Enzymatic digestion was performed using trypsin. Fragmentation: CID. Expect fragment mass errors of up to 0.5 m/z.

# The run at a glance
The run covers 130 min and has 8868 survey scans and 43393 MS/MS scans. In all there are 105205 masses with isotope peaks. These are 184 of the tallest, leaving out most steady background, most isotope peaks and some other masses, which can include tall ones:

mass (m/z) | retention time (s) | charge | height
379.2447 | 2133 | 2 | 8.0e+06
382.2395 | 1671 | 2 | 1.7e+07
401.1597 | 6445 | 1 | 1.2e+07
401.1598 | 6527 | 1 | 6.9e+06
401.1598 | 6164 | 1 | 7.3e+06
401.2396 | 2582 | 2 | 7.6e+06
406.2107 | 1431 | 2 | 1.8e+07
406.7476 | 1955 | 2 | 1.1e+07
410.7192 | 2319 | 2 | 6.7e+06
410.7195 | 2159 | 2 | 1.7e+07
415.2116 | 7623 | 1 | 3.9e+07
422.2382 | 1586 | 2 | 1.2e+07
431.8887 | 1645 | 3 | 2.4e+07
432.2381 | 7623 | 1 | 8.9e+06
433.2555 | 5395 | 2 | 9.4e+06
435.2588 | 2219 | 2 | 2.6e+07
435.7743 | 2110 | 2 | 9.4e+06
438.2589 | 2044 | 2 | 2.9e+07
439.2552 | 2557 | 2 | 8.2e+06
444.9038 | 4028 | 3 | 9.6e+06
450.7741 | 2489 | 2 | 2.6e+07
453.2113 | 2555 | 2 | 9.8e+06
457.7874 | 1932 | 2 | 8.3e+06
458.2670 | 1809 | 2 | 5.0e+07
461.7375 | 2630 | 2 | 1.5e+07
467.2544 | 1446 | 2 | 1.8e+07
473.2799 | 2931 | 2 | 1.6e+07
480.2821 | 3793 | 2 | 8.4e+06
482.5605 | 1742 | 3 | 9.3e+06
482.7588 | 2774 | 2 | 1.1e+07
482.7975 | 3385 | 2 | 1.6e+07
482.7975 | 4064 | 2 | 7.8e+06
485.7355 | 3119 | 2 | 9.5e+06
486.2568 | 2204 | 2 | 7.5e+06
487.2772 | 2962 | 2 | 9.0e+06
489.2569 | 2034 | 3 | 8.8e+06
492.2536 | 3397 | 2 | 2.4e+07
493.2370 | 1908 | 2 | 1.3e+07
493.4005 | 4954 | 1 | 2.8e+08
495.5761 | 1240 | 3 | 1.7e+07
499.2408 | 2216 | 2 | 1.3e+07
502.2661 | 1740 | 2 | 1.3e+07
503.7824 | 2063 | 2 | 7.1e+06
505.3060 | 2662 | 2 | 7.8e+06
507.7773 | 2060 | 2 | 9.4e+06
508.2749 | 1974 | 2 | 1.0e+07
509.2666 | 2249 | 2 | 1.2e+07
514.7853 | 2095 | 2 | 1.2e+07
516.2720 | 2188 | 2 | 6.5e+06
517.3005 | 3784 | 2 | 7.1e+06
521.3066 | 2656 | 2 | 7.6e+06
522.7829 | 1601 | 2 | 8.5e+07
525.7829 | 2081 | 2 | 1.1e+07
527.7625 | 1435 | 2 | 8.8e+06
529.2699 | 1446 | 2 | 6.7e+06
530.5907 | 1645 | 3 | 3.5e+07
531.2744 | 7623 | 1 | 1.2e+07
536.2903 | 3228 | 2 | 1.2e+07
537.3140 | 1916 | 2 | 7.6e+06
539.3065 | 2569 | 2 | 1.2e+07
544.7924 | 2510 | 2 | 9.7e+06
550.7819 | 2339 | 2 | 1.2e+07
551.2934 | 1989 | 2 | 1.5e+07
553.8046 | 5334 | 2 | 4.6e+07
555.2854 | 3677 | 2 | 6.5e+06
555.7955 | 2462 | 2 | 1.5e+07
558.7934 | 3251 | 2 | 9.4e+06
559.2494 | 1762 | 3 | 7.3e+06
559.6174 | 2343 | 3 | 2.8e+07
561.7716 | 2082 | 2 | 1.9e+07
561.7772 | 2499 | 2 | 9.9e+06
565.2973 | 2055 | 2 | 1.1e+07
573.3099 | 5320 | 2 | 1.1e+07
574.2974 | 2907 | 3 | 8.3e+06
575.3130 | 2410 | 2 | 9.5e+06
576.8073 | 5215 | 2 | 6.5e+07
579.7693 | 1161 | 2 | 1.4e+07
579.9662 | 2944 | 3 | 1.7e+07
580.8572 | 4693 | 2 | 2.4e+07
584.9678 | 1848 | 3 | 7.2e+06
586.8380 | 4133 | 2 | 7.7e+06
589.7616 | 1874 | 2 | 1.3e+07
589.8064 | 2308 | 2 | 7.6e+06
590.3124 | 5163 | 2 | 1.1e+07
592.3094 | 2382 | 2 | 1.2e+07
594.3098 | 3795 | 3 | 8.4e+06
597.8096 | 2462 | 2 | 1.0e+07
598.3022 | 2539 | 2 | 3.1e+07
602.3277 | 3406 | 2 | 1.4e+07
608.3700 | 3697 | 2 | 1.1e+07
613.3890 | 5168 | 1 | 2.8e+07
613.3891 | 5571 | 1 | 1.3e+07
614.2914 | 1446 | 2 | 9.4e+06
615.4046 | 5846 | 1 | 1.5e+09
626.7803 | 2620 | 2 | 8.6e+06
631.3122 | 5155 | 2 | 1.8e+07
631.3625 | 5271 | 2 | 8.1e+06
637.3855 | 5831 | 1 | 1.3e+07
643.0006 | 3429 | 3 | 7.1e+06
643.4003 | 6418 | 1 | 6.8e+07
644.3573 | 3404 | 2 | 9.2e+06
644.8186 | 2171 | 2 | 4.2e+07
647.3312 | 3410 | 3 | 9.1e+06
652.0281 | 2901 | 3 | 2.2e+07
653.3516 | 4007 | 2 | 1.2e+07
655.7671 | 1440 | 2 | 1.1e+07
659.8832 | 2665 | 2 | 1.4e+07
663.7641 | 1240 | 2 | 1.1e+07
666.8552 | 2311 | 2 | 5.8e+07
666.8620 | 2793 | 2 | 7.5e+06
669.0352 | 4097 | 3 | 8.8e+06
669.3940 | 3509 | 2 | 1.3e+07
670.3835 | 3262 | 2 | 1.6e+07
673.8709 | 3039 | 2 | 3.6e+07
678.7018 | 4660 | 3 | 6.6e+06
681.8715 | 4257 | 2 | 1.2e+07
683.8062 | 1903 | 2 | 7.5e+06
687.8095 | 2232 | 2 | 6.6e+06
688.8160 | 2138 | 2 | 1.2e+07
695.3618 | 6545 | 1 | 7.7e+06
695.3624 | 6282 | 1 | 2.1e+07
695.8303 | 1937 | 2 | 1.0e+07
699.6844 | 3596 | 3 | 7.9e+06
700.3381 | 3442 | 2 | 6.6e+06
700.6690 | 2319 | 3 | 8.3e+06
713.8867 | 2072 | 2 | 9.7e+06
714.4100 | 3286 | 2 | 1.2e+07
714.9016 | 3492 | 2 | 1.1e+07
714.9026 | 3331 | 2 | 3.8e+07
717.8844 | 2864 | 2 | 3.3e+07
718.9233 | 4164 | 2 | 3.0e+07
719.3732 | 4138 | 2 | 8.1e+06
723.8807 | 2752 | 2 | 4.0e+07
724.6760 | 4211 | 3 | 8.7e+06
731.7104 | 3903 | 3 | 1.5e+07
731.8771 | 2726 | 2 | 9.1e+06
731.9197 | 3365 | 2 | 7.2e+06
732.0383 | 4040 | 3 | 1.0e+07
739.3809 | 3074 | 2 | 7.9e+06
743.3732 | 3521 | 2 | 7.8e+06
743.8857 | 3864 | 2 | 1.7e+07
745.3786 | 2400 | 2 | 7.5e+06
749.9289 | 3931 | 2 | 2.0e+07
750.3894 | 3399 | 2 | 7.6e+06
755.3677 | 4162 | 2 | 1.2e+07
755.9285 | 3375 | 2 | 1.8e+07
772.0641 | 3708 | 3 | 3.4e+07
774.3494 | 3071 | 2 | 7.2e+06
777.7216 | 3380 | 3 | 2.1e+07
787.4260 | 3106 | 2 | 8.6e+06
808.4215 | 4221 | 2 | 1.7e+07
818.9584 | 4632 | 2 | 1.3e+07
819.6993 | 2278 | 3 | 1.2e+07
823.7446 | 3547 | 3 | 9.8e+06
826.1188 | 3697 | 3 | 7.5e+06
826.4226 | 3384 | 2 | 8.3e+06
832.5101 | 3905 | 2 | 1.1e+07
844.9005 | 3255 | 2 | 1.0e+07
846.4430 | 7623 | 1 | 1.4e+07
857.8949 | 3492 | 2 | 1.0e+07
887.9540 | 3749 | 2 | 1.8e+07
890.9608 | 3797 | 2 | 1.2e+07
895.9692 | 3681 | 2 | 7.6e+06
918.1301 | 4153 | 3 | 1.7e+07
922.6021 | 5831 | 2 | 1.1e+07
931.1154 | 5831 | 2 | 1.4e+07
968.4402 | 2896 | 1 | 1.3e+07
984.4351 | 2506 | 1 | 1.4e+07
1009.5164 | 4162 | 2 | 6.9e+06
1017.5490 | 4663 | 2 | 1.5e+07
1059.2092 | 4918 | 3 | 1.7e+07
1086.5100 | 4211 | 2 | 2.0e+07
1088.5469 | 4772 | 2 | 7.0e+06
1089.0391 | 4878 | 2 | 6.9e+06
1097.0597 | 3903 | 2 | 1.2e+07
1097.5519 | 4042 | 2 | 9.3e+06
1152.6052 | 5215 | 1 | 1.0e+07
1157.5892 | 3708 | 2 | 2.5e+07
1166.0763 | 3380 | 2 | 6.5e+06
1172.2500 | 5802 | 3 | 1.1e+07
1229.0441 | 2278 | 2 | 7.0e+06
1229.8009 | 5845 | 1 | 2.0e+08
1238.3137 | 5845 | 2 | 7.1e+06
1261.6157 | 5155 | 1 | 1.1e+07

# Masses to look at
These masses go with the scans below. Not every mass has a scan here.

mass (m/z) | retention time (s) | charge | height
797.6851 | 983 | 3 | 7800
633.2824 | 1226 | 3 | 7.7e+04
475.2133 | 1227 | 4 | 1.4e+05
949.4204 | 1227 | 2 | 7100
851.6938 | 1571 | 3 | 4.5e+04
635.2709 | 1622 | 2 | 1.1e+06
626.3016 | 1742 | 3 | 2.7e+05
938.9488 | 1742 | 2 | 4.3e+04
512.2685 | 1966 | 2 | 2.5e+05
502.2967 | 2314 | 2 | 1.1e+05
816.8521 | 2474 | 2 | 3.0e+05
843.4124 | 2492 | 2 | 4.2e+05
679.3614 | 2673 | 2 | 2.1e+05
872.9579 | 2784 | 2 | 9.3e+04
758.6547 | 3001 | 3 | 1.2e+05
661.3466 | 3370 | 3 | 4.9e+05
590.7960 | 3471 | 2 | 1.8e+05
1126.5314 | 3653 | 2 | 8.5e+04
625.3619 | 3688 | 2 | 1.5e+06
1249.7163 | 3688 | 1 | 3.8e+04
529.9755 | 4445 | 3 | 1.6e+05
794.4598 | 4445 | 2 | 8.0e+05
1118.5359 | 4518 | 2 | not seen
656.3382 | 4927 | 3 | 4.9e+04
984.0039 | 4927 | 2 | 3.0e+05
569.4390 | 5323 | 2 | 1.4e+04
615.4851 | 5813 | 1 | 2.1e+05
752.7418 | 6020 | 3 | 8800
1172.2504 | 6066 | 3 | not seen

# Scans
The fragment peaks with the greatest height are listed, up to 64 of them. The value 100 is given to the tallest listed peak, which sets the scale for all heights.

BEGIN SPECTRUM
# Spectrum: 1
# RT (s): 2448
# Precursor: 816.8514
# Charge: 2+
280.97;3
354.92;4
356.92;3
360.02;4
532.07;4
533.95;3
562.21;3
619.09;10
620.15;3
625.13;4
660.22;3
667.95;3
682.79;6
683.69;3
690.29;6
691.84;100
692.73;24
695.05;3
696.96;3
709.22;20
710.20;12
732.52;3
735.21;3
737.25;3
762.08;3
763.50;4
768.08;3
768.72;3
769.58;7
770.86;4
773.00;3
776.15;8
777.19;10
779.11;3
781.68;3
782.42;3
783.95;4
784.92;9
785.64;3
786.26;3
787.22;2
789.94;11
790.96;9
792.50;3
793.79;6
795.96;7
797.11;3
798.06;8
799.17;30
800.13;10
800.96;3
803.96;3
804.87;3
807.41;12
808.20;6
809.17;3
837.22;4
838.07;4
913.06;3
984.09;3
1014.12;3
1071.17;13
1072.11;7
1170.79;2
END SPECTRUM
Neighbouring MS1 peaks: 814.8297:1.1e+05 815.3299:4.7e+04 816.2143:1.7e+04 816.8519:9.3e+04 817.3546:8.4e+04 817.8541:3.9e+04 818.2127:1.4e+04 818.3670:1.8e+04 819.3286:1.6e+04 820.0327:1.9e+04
Rank 1: YSPDVSM[+15.9949]FASGDANR
Assignment confidence: very high, 99%
Ion assignments:
* 360.02 = y3
* 532.07 = y5
* 562.21 = b5
* 619.09 = y6
* 620.15 = y6 isotope
* 690.29 = y7
* 691.84 = y13^2+
* 807.41 = prec-H2O^2+
* 837.22 = y8
* 1014.12 = b9
* 1071.17 = y10
* 1072.11 = y10 isotope

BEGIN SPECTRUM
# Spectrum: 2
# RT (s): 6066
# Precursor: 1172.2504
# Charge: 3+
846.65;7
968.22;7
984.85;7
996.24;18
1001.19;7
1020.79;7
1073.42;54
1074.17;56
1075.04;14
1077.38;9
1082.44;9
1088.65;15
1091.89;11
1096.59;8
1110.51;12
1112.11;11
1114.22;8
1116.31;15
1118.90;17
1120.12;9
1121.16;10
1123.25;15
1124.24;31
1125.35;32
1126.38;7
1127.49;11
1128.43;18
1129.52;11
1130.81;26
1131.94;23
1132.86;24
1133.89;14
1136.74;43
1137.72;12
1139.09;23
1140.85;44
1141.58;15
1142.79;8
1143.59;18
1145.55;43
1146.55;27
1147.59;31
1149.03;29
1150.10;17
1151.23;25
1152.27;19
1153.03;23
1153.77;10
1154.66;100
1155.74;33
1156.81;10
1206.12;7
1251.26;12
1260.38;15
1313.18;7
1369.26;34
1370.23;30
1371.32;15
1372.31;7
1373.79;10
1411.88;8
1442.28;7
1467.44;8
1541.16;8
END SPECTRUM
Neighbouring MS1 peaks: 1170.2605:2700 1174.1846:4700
Rank 1: unknown

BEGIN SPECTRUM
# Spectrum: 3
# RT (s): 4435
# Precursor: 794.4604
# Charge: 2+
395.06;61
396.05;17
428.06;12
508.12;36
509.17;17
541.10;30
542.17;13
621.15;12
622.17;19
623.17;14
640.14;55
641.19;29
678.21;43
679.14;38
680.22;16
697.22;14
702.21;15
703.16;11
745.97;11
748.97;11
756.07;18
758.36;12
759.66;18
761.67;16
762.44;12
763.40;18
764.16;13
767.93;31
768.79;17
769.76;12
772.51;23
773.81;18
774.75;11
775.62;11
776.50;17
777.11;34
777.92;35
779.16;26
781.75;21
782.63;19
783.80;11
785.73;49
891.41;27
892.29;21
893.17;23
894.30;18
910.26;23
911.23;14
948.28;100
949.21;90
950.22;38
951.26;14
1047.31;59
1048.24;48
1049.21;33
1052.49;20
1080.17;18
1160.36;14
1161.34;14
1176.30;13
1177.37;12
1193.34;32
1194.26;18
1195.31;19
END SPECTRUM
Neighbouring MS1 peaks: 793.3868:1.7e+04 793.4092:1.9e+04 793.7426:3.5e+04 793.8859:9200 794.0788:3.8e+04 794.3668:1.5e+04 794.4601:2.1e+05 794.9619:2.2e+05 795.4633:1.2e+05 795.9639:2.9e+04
Rank 1: LADQLVGNVGLIFTK
Assignment confidence: very high, 99%
Ion assignments:
* 395.06 = y3
* 396.05 = y3 isotope
* 428.06 = b4
* 508.12 = y4
* 541.10 = b5
* 542.17 = b5 isotope
* 621.15 = y5
* 622.17 = b6-H2O
* 640.14 = b6
* 641.19 = b6 isotope
* 678.21 = y6
* 697.22 = b7
* 702.21 = y13^2+
* 777.11 = y7
* 891.41 = y8
* 910.26 = b9
* 911.23 = b9 isotope
* 948.28 = y9
* 1047.31 = y10
* 1048.24 = y10 isotope
* 1160.36 = y11
* 1193.34 = b12
* 1194.26 = b12 isotope

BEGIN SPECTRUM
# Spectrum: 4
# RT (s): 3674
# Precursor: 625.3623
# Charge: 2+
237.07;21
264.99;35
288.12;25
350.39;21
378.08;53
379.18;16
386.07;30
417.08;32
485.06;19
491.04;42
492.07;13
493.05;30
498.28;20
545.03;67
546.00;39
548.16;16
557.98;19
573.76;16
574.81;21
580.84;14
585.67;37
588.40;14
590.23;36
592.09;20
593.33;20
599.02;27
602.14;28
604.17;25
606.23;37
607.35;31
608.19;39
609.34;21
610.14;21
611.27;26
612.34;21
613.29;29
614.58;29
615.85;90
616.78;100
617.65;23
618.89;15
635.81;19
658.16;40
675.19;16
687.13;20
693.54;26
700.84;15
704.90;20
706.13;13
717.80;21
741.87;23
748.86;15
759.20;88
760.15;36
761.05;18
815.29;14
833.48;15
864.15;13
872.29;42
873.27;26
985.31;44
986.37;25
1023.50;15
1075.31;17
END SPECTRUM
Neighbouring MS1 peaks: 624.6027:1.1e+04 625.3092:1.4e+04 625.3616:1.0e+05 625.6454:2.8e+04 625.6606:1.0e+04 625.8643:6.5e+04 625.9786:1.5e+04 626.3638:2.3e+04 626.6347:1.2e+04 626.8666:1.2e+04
Rank 1: TYLLTLQEIR
Assignment confidence: very high, 99%
Ion assignments:
* 264.99 = b2
* 288.12 = y2
* 378.08 = b3
* 379.18 = b3 isotope
* 417.08 = y3
* 491.04 = b4
* 492.07 = b4 isotope
* 493.05 = y8^2+
* 545.03 = y4
* 574.81 = y9^2+
* 592.09 = b5
* 658.16 = y5
* 687.13 = b6-H2O
* 759.20 = y6
* 760.15 = y6 isotope
* 815.29 = b7-H2O
* 872.29 = y7
* 873.27 = y7 isotope
* 985.31 = y8
* 986.37 = y8 isotope
* 1075.31 = b9

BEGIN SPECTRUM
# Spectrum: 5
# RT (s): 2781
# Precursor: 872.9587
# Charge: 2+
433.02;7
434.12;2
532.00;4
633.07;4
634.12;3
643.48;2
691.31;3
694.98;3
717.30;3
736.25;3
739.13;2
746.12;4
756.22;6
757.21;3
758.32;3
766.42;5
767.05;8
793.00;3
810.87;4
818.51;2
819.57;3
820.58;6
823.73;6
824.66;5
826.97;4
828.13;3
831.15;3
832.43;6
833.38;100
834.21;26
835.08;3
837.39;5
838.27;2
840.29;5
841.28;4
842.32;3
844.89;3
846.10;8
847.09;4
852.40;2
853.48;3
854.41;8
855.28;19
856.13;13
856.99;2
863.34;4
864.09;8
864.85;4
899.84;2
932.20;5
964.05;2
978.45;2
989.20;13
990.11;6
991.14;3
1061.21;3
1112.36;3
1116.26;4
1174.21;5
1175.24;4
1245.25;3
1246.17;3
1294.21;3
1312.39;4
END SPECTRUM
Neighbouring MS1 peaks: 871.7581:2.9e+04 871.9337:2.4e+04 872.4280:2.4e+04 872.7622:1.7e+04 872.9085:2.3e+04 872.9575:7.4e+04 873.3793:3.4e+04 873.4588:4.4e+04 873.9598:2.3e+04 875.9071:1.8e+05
Rank 1: LVVSTANAGGELTVEER
Assignment confidence: very high, 99%
Ion assignments:
* 433.02 = y3
* 434.12 = y3 isotope
* 532.00 = y4
* 633.07 = y5
* 739.13 = b8-NH3
* 746.12 = y6
* 756.22 = b8
* 757.21 = b8 isotope
* 932.20 = y8
* 989.20 = y9
* 990.11 = y9 isotope
* 1112.36 = b12
* 1312.39 = b14

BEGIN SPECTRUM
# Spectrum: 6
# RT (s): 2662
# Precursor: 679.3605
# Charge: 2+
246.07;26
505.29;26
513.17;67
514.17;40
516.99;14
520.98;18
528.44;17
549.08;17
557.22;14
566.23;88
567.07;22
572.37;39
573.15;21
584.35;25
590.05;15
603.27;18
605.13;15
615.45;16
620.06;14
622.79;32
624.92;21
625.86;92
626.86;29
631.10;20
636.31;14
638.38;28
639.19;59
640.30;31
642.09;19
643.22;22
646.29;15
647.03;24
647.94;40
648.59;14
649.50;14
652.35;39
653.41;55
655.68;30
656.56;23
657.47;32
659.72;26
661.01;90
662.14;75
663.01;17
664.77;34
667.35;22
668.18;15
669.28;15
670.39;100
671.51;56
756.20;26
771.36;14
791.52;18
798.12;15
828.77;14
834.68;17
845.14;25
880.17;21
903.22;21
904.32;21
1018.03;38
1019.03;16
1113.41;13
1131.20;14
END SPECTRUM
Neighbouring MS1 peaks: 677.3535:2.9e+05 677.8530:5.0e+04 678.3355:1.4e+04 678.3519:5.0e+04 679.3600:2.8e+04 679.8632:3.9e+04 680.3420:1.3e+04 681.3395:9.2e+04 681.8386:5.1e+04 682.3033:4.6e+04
Rank 1: LLLDM[+15.9949]NEPAVAR
Assignment confidence: very high, 99%
Ion assignments:
* 246.07 = y2
* 513.17 = y5
* 566.23 = y10^2+
* 622.79 = y11^2+
* 642.09 = y6
* 670.39 = prec-H2O^2+
* 756.20 = y7
* 845.14 = b7
* 903.22 = y8
* 1018.03 = y9
* 1019.03 = y9 isotope
* 1113.41 = y10-H2O

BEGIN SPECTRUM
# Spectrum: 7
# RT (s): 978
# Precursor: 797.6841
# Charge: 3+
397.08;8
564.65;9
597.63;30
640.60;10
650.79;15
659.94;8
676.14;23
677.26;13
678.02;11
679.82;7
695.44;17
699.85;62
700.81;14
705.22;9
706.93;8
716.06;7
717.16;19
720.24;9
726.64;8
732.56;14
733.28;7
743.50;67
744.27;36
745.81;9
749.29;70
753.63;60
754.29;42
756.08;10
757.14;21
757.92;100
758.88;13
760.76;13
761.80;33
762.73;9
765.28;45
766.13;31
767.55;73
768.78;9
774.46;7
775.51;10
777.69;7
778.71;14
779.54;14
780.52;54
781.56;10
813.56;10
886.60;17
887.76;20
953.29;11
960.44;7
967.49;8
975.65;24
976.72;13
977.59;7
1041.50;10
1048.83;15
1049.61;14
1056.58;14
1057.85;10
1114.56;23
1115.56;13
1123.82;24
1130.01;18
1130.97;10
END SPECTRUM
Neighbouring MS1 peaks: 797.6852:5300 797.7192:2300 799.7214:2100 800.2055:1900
Rank 1: unassigned

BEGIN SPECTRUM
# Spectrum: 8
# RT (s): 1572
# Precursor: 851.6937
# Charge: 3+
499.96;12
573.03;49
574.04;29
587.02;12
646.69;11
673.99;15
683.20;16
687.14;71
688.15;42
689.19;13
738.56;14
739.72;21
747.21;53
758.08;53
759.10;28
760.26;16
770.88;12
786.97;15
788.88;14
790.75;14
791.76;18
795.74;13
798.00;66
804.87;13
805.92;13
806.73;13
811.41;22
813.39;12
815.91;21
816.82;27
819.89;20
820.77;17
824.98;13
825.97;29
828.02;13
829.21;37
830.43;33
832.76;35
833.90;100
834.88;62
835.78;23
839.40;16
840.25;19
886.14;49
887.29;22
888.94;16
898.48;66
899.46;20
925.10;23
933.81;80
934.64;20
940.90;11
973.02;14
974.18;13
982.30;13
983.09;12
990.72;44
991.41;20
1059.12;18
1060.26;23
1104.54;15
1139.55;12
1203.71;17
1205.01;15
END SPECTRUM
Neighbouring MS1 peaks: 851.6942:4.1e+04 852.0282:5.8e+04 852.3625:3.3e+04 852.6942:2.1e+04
Rank 1: GGEQQSSSQDAAM[+15.9949]AESSGAANPEAEK
Assignment confidence: high, 90%
Ion assignments:
* 499.96 = b5
* 573.03 = y5
* 587.02 = b6
* 673.99 = b7
* 687.14 = y6
* 688.15 = y6 isotope
* 739.72 = y15^2+
* 747.21 = b15^2+
* 758.08 = y7
* 759.10 = y7 isotope
* 790.75 = b16^2+
* 829.21 = y8
* 832.76 = y17^2+
* 833.90 = b17^2+
* 886.14 = y9
* 887.29 = y9 isotope
* 898.48 = b19^2+
* 933.81 = b20^2+
* 990.72 = b21^2+
* 1060.26 = y11
* 1203.71 = b25^2+

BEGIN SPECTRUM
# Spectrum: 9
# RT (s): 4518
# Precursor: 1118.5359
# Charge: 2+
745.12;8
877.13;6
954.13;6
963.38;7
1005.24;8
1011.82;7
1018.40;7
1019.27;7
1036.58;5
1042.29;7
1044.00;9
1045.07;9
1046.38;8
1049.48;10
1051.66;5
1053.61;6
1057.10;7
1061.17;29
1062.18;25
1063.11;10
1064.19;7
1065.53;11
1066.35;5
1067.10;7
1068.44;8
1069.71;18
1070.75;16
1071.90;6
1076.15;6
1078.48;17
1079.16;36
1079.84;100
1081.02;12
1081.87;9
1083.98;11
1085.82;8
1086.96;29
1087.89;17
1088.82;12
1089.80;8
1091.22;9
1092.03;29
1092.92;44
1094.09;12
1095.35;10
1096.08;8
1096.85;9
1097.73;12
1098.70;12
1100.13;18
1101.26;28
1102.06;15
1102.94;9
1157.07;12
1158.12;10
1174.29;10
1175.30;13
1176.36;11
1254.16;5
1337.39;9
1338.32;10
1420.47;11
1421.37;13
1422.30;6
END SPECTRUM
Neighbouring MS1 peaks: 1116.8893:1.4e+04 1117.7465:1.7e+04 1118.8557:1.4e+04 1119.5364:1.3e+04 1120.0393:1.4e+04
Rank 1: TVEYNEYYLGQMNELLTR
Assignment confidence: high, 90%
Ion assignments:
* 745.12 = y6
* 1018.40 = y16^2+
* 1045.07 = b8-NH3
* 1061.17 = y9
* 1174.29 = y10
* 1175.30 = b9
* 1176.36 = b9 isotope
* 1337.39 = y11
* 1338.32 = y11 isotope

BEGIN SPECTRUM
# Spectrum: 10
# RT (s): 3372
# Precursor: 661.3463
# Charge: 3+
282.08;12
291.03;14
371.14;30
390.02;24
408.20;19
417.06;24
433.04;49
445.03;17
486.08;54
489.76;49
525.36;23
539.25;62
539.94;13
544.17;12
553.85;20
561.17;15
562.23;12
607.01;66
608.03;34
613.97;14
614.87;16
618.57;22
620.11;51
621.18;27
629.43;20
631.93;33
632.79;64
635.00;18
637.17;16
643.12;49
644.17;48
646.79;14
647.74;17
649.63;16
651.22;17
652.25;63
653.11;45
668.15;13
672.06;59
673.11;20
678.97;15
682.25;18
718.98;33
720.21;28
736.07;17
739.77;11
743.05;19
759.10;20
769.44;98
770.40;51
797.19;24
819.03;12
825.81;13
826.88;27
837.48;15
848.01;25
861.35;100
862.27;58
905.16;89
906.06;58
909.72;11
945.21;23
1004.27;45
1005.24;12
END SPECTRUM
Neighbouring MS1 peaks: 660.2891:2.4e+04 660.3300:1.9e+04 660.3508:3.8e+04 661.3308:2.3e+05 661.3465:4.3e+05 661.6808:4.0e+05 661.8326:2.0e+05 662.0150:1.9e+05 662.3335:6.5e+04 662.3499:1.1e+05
Rank 1: YPALPGHEIVGEVTEVGSK
Assignment confidence: very high, 99%
Ion assignments:
* 291.03 = y3
* 390.02 = y4
* 433.04 = b8^2+
* 445.03 = b4
* 489.76 = b9^2+
* 539.25 = b10^2+
* 607.01 = y18^3+
* 620.11 = y6
* 621.18 = y6 isotope
* 632.79 = b12^2+
* 718.98 = y7
* 736.07 = b7
* 769.44 = y15^2+
* 825.81 = y16^2+
* 861.35 = y17^2+
* 905.16 = y9
* 906.06 = y9 isotope
* 1004.27 = y10
* 1005.24 = y10 isotope

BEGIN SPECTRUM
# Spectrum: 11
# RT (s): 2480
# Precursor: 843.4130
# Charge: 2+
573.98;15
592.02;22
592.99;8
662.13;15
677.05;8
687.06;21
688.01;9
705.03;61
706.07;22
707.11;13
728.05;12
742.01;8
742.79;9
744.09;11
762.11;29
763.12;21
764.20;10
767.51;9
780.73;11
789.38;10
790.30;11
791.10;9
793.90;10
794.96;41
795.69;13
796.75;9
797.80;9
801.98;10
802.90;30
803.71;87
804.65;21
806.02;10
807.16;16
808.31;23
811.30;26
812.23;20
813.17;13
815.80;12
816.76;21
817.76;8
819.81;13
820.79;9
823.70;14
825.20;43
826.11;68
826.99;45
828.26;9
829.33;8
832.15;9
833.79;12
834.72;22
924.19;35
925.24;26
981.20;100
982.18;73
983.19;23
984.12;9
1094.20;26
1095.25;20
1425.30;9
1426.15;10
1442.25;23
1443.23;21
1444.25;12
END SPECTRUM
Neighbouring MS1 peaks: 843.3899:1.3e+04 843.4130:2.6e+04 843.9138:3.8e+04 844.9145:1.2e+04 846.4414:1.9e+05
Rank 1: SDM[+15.9949]ELLGPNNQNLPK
Assignment confidence: high, 90%
Ion assignments:
* 573.98 = b5-H2O
* 592.02 = b5
* 592.99 = b5 isotope
* 677.05 = a6
* 687.06 = b6-H2O
* 688.01 = b6-H2O isotope
* 705.03 = b6
* 706.07 = b6 isotope
* 742.01 = y13^2+
* 744.09 = b7-H2O
* 762.11 = b7
* 924.19 = y8
* 925.24 = y8 isotope
* 981.20 = y9
* 982.18 = y9 isotope
* 1094.20 = y10
* 1095.25 = y10 isotope
* 1425.30 = b13-NH3
* 1426.15 = b13-NH3 isotope
* 1442.25 = b13
* 1443.23 = b13 isotope

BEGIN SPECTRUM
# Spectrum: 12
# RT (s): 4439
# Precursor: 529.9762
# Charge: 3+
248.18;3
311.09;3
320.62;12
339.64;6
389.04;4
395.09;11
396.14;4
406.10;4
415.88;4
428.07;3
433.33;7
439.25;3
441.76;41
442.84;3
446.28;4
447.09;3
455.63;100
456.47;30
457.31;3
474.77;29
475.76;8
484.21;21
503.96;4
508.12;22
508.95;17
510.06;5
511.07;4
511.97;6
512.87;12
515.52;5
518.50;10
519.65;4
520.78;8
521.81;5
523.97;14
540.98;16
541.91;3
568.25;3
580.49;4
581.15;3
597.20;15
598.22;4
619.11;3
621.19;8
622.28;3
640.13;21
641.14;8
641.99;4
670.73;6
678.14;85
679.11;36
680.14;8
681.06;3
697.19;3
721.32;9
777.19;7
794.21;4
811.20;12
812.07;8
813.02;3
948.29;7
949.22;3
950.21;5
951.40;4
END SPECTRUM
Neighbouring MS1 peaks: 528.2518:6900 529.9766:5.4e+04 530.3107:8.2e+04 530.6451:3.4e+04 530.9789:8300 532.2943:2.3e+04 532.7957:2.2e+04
The same neutral mass as scan 3, in a different charge state and at about the same time. The peaks in common include that scan's b6, b7, y3, y4, y5, y6, y7 and y9.
Rank 1: LADQLVGNVGLIFTK
Assignment confidence: very high, 99%
Ion assignments:
* 320.62 = b6^2+
* 389.04 = y7^2+
* 395.09 = y3
* 396.14 = y3 isotope
* 406.10 = b8^2+
* 428.07 = b4
* 455.63 = b9^2+
* 474.77 = y9^2+
* 484.21 = b10^2+
* 508.12 = y4
* 540.98 = b5 or b11^2+
* 597.20 = b12^2+
* 621.19 = y5
* 622.28 = y5 isotope
* 640.13 = b6
* 641.14 = b6 isotope
* 670.73 = b13^2+
* 678.14 = y6
* 679.11 = y6 isotope
* 697.19 = b7
* 721.32 = b14^2+
* 777.19 = y7
* 811.20 = b8
* 812.07 = b8 isotope
* 948.29 = y9
* 949.22 = y9 isotope

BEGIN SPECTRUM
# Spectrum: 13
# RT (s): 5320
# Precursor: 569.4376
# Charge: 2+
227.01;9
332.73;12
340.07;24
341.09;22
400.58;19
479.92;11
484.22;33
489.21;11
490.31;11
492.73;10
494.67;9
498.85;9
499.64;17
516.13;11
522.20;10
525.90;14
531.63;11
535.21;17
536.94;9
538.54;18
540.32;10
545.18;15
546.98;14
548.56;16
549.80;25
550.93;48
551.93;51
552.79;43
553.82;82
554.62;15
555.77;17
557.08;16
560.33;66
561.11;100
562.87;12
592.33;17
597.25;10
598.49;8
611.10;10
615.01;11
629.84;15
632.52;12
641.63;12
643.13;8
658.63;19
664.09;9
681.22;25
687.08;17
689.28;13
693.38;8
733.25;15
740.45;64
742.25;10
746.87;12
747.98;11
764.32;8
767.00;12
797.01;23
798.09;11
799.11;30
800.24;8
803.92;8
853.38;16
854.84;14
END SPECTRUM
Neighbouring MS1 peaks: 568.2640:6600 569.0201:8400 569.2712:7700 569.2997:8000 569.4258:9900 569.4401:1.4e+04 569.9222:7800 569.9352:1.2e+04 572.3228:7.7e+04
Rank 1: none found

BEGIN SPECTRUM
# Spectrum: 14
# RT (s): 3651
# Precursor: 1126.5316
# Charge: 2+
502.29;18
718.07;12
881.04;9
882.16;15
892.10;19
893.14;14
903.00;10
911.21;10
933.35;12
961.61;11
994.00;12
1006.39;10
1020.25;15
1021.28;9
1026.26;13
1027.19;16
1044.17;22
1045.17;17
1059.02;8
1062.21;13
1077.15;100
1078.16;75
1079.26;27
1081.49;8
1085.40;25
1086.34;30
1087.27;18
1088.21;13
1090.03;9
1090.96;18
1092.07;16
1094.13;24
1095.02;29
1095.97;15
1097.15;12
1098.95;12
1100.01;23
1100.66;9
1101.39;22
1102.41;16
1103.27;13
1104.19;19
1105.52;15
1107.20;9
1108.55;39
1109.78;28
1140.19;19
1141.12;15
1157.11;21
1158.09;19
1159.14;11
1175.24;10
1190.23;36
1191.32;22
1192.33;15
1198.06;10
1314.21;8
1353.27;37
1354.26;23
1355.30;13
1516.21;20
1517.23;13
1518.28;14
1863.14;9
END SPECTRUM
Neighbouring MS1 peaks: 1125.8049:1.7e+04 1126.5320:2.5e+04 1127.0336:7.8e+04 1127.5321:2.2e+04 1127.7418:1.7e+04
Against scan 9, the neutral mass is about 15.99 Da heavier. Recurring here: scan 9's b9. Shifted by that mass, divided by the ion's charge: scan 9's y9 to 1077.15, y10 to 1190.23, y11 to 1353.27, y16^2+ to 1026.26.
Rank 1: TVEYNEYYLGQM[+15.9949]NELLTR
Assignment confidence: very high, 99%
Ion assignments:
* 718.07 = b6-H2O
* 881.04 = b7-H2O
* 882.16 = b7-NH3
* 892.10 = y7
* 893.14 = y7 isotope
* 961.61 = y15^2+
* 1020.25 = y8
* 1021.28 = y8 isotope
* 1026.26 = y16^2+
* 1044.17 = b8-H2O
* 1062.21 = b8
* 1077.15 = y9
* 1078.16 = y9 isotope
* 1157.11 = b9-H2O
* 1158.09 = b9-H2O isotope
* 1175.24 = b9
* 1190.23 = y10
* 1191.32 = y10 isotope
* 1353.27 = y11
* 1354.26 = y11 isotope

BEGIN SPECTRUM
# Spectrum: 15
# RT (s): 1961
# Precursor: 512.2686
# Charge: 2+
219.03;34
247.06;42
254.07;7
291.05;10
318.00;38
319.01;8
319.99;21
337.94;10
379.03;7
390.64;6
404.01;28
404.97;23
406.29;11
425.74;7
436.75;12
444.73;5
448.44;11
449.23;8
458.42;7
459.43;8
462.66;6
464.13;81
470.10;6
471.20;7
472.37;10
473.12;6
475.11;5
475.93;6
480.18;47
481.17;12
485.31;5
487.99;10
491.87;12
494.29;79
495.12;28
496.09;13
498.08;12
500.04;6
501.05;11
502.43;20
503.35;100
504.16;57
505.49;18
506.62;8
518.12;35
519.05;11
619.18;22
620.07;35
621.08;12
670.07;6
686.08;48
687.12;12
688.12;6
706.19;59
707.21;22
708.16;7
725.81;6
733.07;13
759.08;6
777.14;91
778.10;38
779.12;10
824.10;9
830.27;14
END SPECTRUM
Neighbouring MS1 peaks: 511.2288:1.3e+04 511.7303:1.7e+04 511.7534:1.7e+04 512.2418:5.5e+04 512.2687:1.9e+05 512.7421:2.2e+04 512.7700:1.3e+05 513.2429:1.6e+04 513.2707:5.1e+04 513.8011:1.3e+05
Rank 1: M[+15.9949]VASTPFVR
Assignment confidence: high, 90%
Ion assignments:
* 219.03 = a2
* 247.06 = b2
* 318.00 = b3
* 487.99 = b5-H2O
* 503.35 = prec-H2O^2+
* 518.12 = y4
* 519.05 = y4 isotope
* 619.18 = y5
* 706.19 = y6
* 707.21 = y6 isotope
* 777.14 = y7
* 778.10 = y7 isotope

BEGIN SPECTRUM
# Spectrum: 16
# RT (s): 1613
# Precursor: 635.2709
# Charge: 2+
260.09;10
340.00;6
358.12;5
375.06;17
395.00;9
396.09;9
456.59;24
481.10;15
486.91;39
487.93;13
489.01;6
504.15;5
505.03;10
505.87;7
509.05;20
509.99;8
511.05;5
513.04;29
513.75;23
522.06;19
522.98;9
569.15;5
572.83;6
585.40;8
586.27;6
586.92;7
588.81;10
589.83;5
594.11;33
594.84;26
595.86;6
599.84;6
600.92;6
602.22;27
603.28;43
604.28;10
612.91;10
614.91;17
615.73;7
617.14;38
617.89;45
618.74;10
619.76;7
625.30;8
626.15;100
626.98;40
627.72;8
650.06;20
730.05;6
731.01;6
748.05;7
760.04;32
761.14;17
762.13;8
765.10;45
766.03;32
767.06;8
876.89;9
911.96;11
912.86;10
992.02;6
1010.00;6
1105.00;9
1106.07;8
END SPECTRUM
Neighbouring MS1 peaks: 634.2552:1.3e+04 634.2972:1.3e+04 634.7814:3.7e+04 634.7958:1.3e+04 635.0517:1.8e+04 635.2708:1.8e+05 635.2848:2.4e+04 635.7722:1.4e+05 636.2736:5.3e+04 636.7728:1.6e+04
Rank 1: EDLM[+15.9949]DQM[+15.9949]DLK
Assignment confidence: very high, 99%
Ion assignments:
* 260.09 = y2
* 340.00 = b3-H2O
* 375.06 = y3
* 456.59 = y7^2+
* 486.91 = b4-H2O
* 487.93 = b4-H2O isotope
* 505.03 = b4
* 513.04 = y8^2+
* 522.06 = y4
* 626.15 = prec-H2O^2+
* 650.06 = y5
* 730.05 = b6-H2O
* 731.01 = b6-NH3
* 748.05 = b6
* 765.10 = y6

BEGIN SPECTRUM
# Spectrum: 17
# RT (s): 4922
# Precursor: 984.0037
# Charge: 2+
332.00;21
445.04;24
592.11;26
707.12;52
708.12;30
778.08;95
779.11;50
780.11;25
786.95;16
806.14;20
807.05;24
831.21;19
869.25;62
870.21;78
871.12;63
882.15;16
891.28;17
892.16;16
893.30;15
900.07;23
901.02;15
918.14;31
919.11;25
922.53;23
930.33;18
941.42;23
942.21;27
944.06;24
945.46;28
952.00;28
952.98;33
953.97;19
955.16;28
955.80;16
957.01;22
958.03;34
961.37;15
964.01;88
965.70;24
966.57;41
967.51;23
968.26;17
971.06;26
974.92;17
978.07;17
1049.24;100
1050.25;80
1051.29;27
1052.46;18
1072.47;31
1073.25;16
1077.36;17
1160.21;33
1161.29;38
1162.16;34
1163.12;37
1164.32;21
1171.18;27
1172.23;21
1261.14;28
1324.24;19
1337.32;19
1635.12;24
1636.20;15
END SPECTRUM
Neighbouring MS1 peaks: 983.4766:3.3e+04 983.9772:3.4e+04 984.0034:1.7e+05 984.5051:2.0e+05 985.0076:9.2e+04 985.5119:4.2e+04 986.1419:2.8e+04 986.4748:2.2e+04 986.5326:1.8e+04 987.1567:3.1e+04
Rank 1: LDVTDSSSIASLADFINAK
Assignment confidence: very high, 99%
Ion assignments:
* 332.00 = y3
* 445.04 = y4
* 592.11 = y5
* 707.12 = y6
* 708.12 = y6 isotope
* 778.08 = y7
* 779.11 = y7 isotope
* 786.95 = b8-H2O
* 870.21 = y17^2+
* 891.28 = y8
* 900.07 = b9-H2O
* 901.02 = b9-H2O isotope
* 918.14 = b9
* 971.06 = b10-H2O
* 974.92 = prec-H2O^2+
* 978.07 = y9
* 1049.24 = y10
* 1050.25 = y10 isotope
* 1171.18 = b12-H2O
* 1172.23 = b12-H2O isotope

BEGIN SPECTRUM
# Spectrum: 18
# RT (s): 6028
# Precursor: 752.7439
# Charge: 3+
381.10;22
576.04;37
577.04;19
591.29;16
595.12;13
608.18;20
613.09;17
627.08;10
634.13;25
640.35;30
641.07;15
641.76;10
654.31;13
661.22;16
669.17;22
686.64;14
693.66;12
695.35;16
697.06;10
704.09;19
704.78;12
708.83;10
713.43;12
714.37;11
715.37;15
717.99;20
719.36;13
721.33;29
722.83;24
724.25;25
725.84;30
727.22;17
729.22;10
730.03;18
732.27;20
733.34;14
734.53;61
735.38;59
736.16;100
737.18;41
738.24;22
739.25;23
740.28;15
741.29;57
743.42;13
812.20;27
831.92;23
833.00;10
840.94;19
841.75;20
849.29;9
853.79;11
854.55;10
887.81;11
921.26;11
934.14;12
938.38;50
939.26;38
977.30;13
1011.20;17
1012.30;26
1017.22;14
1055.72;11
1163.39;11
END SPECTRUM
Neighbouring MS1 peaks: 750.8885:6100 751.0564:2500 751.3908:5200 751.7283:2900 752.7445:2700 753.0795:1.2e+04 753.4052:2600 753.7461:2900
Rank 1: FGM[+15.9949]TPLLAAVYVGALQNIFSK
Assignment confidence: high, 90%
Ion assignments:
* 381.10 = y3
* 608.18 = y5
* 640.35 = b12^2+
* 736.16 = y6
* 737.18 = y6 isotope
* 741.29 = y14^2+
* 849.29 = y7
* 853.79 = y16^2+
* 938.38 = b18^2+
* 977.30 = y9
* 1055.72 = b20^2+

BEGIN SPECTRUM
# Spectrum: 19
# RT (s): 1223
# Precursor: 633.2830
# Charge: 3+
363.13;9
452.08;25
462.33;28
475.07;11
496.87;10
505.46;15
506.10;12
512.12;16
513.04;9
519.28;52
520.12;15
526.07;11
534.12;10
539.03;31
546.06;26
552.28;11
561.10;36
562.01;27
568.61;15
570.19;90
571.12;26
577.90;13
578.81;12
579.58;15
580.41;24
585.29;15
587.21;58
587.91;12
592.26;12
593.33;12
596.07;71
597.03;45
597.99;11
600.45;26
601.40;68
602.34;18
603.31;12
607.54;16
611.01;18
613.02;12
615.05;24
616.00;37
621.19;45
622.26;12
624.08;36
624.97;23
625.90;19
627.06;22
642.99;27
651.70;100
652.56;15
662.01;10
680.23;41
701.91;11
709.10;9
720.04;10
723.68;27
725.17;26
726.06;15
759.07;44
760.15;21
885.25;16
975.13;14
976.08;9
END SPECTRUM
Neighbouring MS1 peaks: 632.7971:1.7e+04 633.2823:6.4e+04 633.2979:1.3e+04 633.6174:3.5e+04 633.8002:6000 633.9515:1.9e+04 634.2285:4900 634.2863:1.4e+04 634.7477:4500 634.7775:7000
Rank 1: KSEHNEPTSEYGSGYGR
Assignment confidence: very high, 99%
Ion assignments:
* 363.13 = b6^2+
* 452.08 = y4
* 462.33 = b8^2+
* 505.46 = b9^2+
* 539.03 = y5
* 570.19 = b10^2+
* 587.21 = y11^2+
* 596.07 = y6 or b5
* 651.70 = y12^2+ or b11^2+
* 680.23 = b12^2+
* 709.10 = y13^2+
* 723.68 = b13^2+
* 725.17 = b6
* 726.06 = b6 isotope
* 759.07 = y7
* 760.15 = y7 isotope
* 885.25 = y16^2+

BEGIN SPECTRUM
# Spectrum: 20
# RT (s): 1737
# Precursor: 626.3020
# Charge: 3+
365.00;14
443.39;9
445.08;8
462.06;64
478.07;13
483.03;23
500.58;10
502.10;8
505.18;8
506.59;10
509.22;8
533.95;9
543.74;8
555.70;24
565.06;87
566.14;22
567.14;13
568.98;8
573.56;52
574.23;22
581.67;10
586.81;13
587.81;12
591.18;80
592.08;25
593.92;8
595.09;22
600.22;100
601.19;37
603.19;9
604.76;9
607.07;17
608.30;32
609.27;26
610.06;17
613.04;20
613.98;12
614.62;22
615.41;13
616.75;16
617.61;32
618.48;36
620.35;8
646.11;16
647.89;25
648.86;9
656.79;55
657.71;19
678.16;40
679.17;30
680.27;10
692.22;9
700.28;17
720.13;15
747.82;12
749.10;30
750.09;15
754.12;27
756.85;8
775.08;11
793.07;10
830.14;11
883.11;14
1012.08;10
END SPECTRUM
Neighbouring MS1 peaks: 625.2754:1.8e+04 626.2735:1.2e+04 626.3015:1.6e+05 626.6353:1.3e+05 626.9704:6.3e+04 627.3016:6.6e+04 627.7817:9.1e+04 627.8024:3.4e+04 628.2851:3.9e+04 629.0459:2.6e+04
Rank 1: HIGTQSGGM[+15.9949]DQAISIM[+15.9949]AK
Assignment confidence: high, 90%
Ion assignments:
* 365.00 = y3
* 478.07 = y4
* 500.58 = b10^2+
* 565.06 = y5
* 566.14 = y5 isotope
* 591.18 = b12-H2O^2+
* 600.22 = b12^2+
* 607.07 = b6-NH3
* 620.35 = prec-H2O^3+
* 656.79 = b13^2+
* 678.16 = y6
* 700.28 = b14^2+
* 720.13 = b8-H2O
* 749.10 = y7
* 750.09 = y7 isotope
* 756.85 = b15^2+
* 830.14 = b16^2+

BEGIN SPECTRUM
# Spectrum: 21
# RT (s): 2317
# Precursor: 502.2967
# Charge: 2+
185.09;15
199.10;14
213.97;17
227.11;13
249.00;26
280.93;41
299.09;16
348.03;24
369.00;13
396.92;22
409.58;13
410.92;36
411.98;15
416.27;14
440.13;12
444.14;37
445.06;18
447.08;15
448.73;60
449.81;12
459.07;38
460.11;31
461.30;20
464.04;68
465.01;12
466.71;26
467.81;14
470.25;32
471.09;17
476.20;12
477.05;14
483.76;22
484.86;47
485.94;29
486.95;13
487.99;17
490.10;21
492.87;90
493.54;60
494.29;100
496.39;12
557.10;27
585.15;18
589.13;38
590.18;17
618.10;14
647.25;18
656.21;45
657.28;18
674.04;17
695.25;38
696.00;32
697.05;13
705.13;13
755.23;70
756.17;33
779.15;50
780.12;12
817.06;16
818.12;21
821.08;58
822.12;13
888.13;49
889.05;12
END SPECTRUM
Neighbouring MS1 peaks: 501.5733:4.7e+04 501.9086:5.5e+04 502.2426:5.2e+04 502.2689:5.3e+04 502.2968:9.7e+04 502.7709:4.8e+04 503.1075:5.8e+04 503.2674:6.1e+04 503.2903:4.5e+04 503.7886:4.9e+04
Rank 1: TM[+15.9949]VVLSPIK
Assignment confidence: high, 90%
Ion assignments:
* 249.00 = b2
* 348.03 = b3
* 444.14 = y4
* 447.08 = b4
* 492.87 = prec-H2O^2+
* 557.10 = y5
* 647.25 = b6
* 656.21 = y6
* 657.28 = y6 isotope
* 755.23 = y7
* 756.17 = y7 isotope

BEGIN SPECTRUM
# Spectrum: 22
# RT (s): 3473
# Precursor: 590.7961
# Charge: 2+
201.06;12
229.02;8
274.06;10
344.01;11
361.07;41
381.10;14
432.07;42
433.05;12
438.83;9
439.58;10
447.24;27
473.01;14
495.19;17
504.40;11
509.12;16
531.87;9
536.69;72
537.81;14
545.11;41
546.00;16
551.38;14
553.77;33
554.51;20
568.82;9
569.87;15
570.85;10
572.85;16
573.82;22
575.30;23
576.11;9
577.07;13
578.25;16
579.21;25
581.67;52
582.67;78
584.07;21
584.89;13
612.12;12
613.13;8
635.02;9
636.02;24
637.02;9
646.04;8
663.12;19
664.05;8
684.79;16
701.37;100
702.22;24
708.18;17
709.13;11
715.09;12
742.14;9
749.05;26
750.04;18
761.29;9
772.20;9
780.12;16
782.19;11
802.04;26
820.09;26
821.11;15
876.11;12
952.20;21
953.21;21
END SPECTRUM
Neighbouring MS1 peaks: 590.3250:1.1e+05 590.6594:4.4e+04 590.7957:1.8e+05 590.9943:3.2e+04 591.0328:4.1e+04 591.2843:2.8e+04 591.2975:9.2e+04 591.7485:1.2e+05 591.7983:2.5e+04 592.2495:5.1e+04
Rank 1: DLDEYIASVR
Assignment confidence: very high, 99%
Ion assignments:
* 229.02 = b2
* 274.06 = y2
* 344.01 = b3 or y3-NH3
* 361.07 = y3
* 432.07 = y4
* 433.05 = y4 isotope
* 473.01 = b4
* 545.11 = y5
* 546.00 = y5 isotope
* 581.67 = prec-H2O^2+
* 582.67 = prec-NH3^2+
* 636.02 = b5
* 637.02 = b5 isotope
* 708.18 = y6
* 749.05 = b6
* 820.09 = b7
* 821.11 = b7 isotope
* 952.20 = y8

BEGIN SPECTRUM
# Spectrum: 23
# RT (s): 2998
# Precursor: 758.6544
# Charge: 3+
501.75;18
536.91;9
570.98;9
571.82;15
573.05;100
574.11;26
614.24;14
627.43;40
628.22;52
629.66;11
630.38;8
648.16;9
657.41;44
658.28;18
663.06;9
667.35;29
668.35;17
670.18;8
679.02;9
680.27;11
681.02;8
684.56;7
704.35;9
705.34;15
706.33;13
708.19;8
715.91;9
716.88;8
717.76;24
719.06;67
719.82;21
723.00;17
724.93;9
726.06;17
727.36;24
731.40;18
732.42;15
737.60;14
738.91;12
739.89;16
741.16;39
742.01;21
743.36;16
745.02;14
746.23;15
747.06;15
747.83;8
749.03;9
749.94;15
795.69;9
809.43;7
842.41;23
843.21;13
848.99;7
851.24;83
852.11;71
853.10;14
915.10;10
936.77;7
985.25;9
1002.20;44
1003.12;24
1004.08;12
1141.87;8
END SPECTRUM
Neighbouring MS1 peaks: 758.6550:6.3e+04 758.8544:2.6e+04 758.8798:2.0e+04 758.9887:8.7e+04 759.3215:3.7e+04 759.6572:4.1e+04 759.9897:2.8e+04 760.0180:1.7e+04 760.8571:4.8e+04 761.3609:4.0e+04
Rank 1: EC[+57.0215]QC[+57.0215]FAM[+15.9949]ESISN[+0.9840]NIPSVDR
Assignment confidence: low, 45%
Lower-ranked matches: EC[+57.0215]QC[+57.0215]FAM[+15.9949]ESISNN[+0.9840]IPSVDR (very low, 30%)
Same sequence; the site is what is uncertain.
Ion assignments for the first candidate:
* 501.75 = y9^2+
* 573.05 = y5
* 574.11 = y5 isotope
* 680.27 = b11^2+
* 708.19 = b5-NH3
* 739.89 = y13^2+
* 848.99 = y15^2+
* 851.24 = b14^2+

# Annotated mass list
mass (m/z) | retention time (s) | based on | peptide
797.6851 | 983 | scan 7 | no label
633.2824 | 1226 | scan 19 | KSEHNEPTSEYGSGYGR
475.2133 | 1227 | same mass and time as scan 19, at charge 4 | KSEHNEPTSEYGSGYGR
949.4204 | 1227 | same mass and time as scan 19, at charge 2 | KSEHNEPTSEYGSGYGR
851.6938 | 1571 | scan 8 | GGEQQSSSQDAAM[+15.9949]AESSGAANPEAEK
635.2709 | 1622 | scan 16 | EDLM[+15.9949]DQM[+15.9949]DLK
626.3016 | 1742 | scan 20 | HIGTQSGGM[+15.9949]DQAISIM[+15.9949]AK
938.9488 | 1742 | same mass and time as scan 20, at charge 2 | HIGTQSGGM[+15.9949]DQAISIM[+15.9949]AK
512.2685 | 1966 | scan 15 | M[+15.9949]VASTPFVR
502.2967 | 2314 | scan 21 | TM[+15.9949]VVLSPIK
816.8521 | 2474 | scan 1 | YSPDVSM[+15.9949]FASGDANR
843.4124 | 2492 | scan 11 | SDM[+15.9949]ELLGPNNQNLPK
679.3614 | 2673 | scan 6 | LLLDM[+15.9949]NEPAVAR
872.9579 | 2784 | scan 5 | LVVSTANAGGELTVEER
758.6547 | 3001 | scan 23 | EC[+57.0215]QC[+57.0215]FAM[+15.9949]ESISN[+0.9840]NIPSVDR (only a guess)
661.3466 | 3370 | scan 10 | YPALPGHEIVGEVTEVGSK
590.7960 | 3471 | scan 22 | DLDEYIASVR
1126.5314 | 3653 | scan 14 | TVEYNEYYLGQM[+15.9949]NELLTR
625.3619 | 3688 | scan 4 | TYLLTLQEIR
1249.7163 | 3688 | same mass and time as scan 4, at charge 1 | TYLLTLQEIR
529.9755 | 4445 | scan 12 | LADQLVGNVGLIFTK
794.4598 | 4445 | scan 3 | LADQLVGNVGLIFTK
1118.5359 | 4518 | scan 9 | TVEYNEYYLGQMNELLTR
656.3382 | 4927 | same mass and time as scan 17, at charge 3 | LDVTDSSSIASLADFINAK
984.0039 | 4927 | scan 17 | LDVTDSSSIASLADFINAK
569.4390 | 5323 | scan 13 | no label
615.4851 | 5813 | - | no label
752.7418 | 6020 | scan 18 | FGM[+15.9949]TPLLAAVYVGALQNIFSK
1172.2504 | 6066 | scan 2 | no label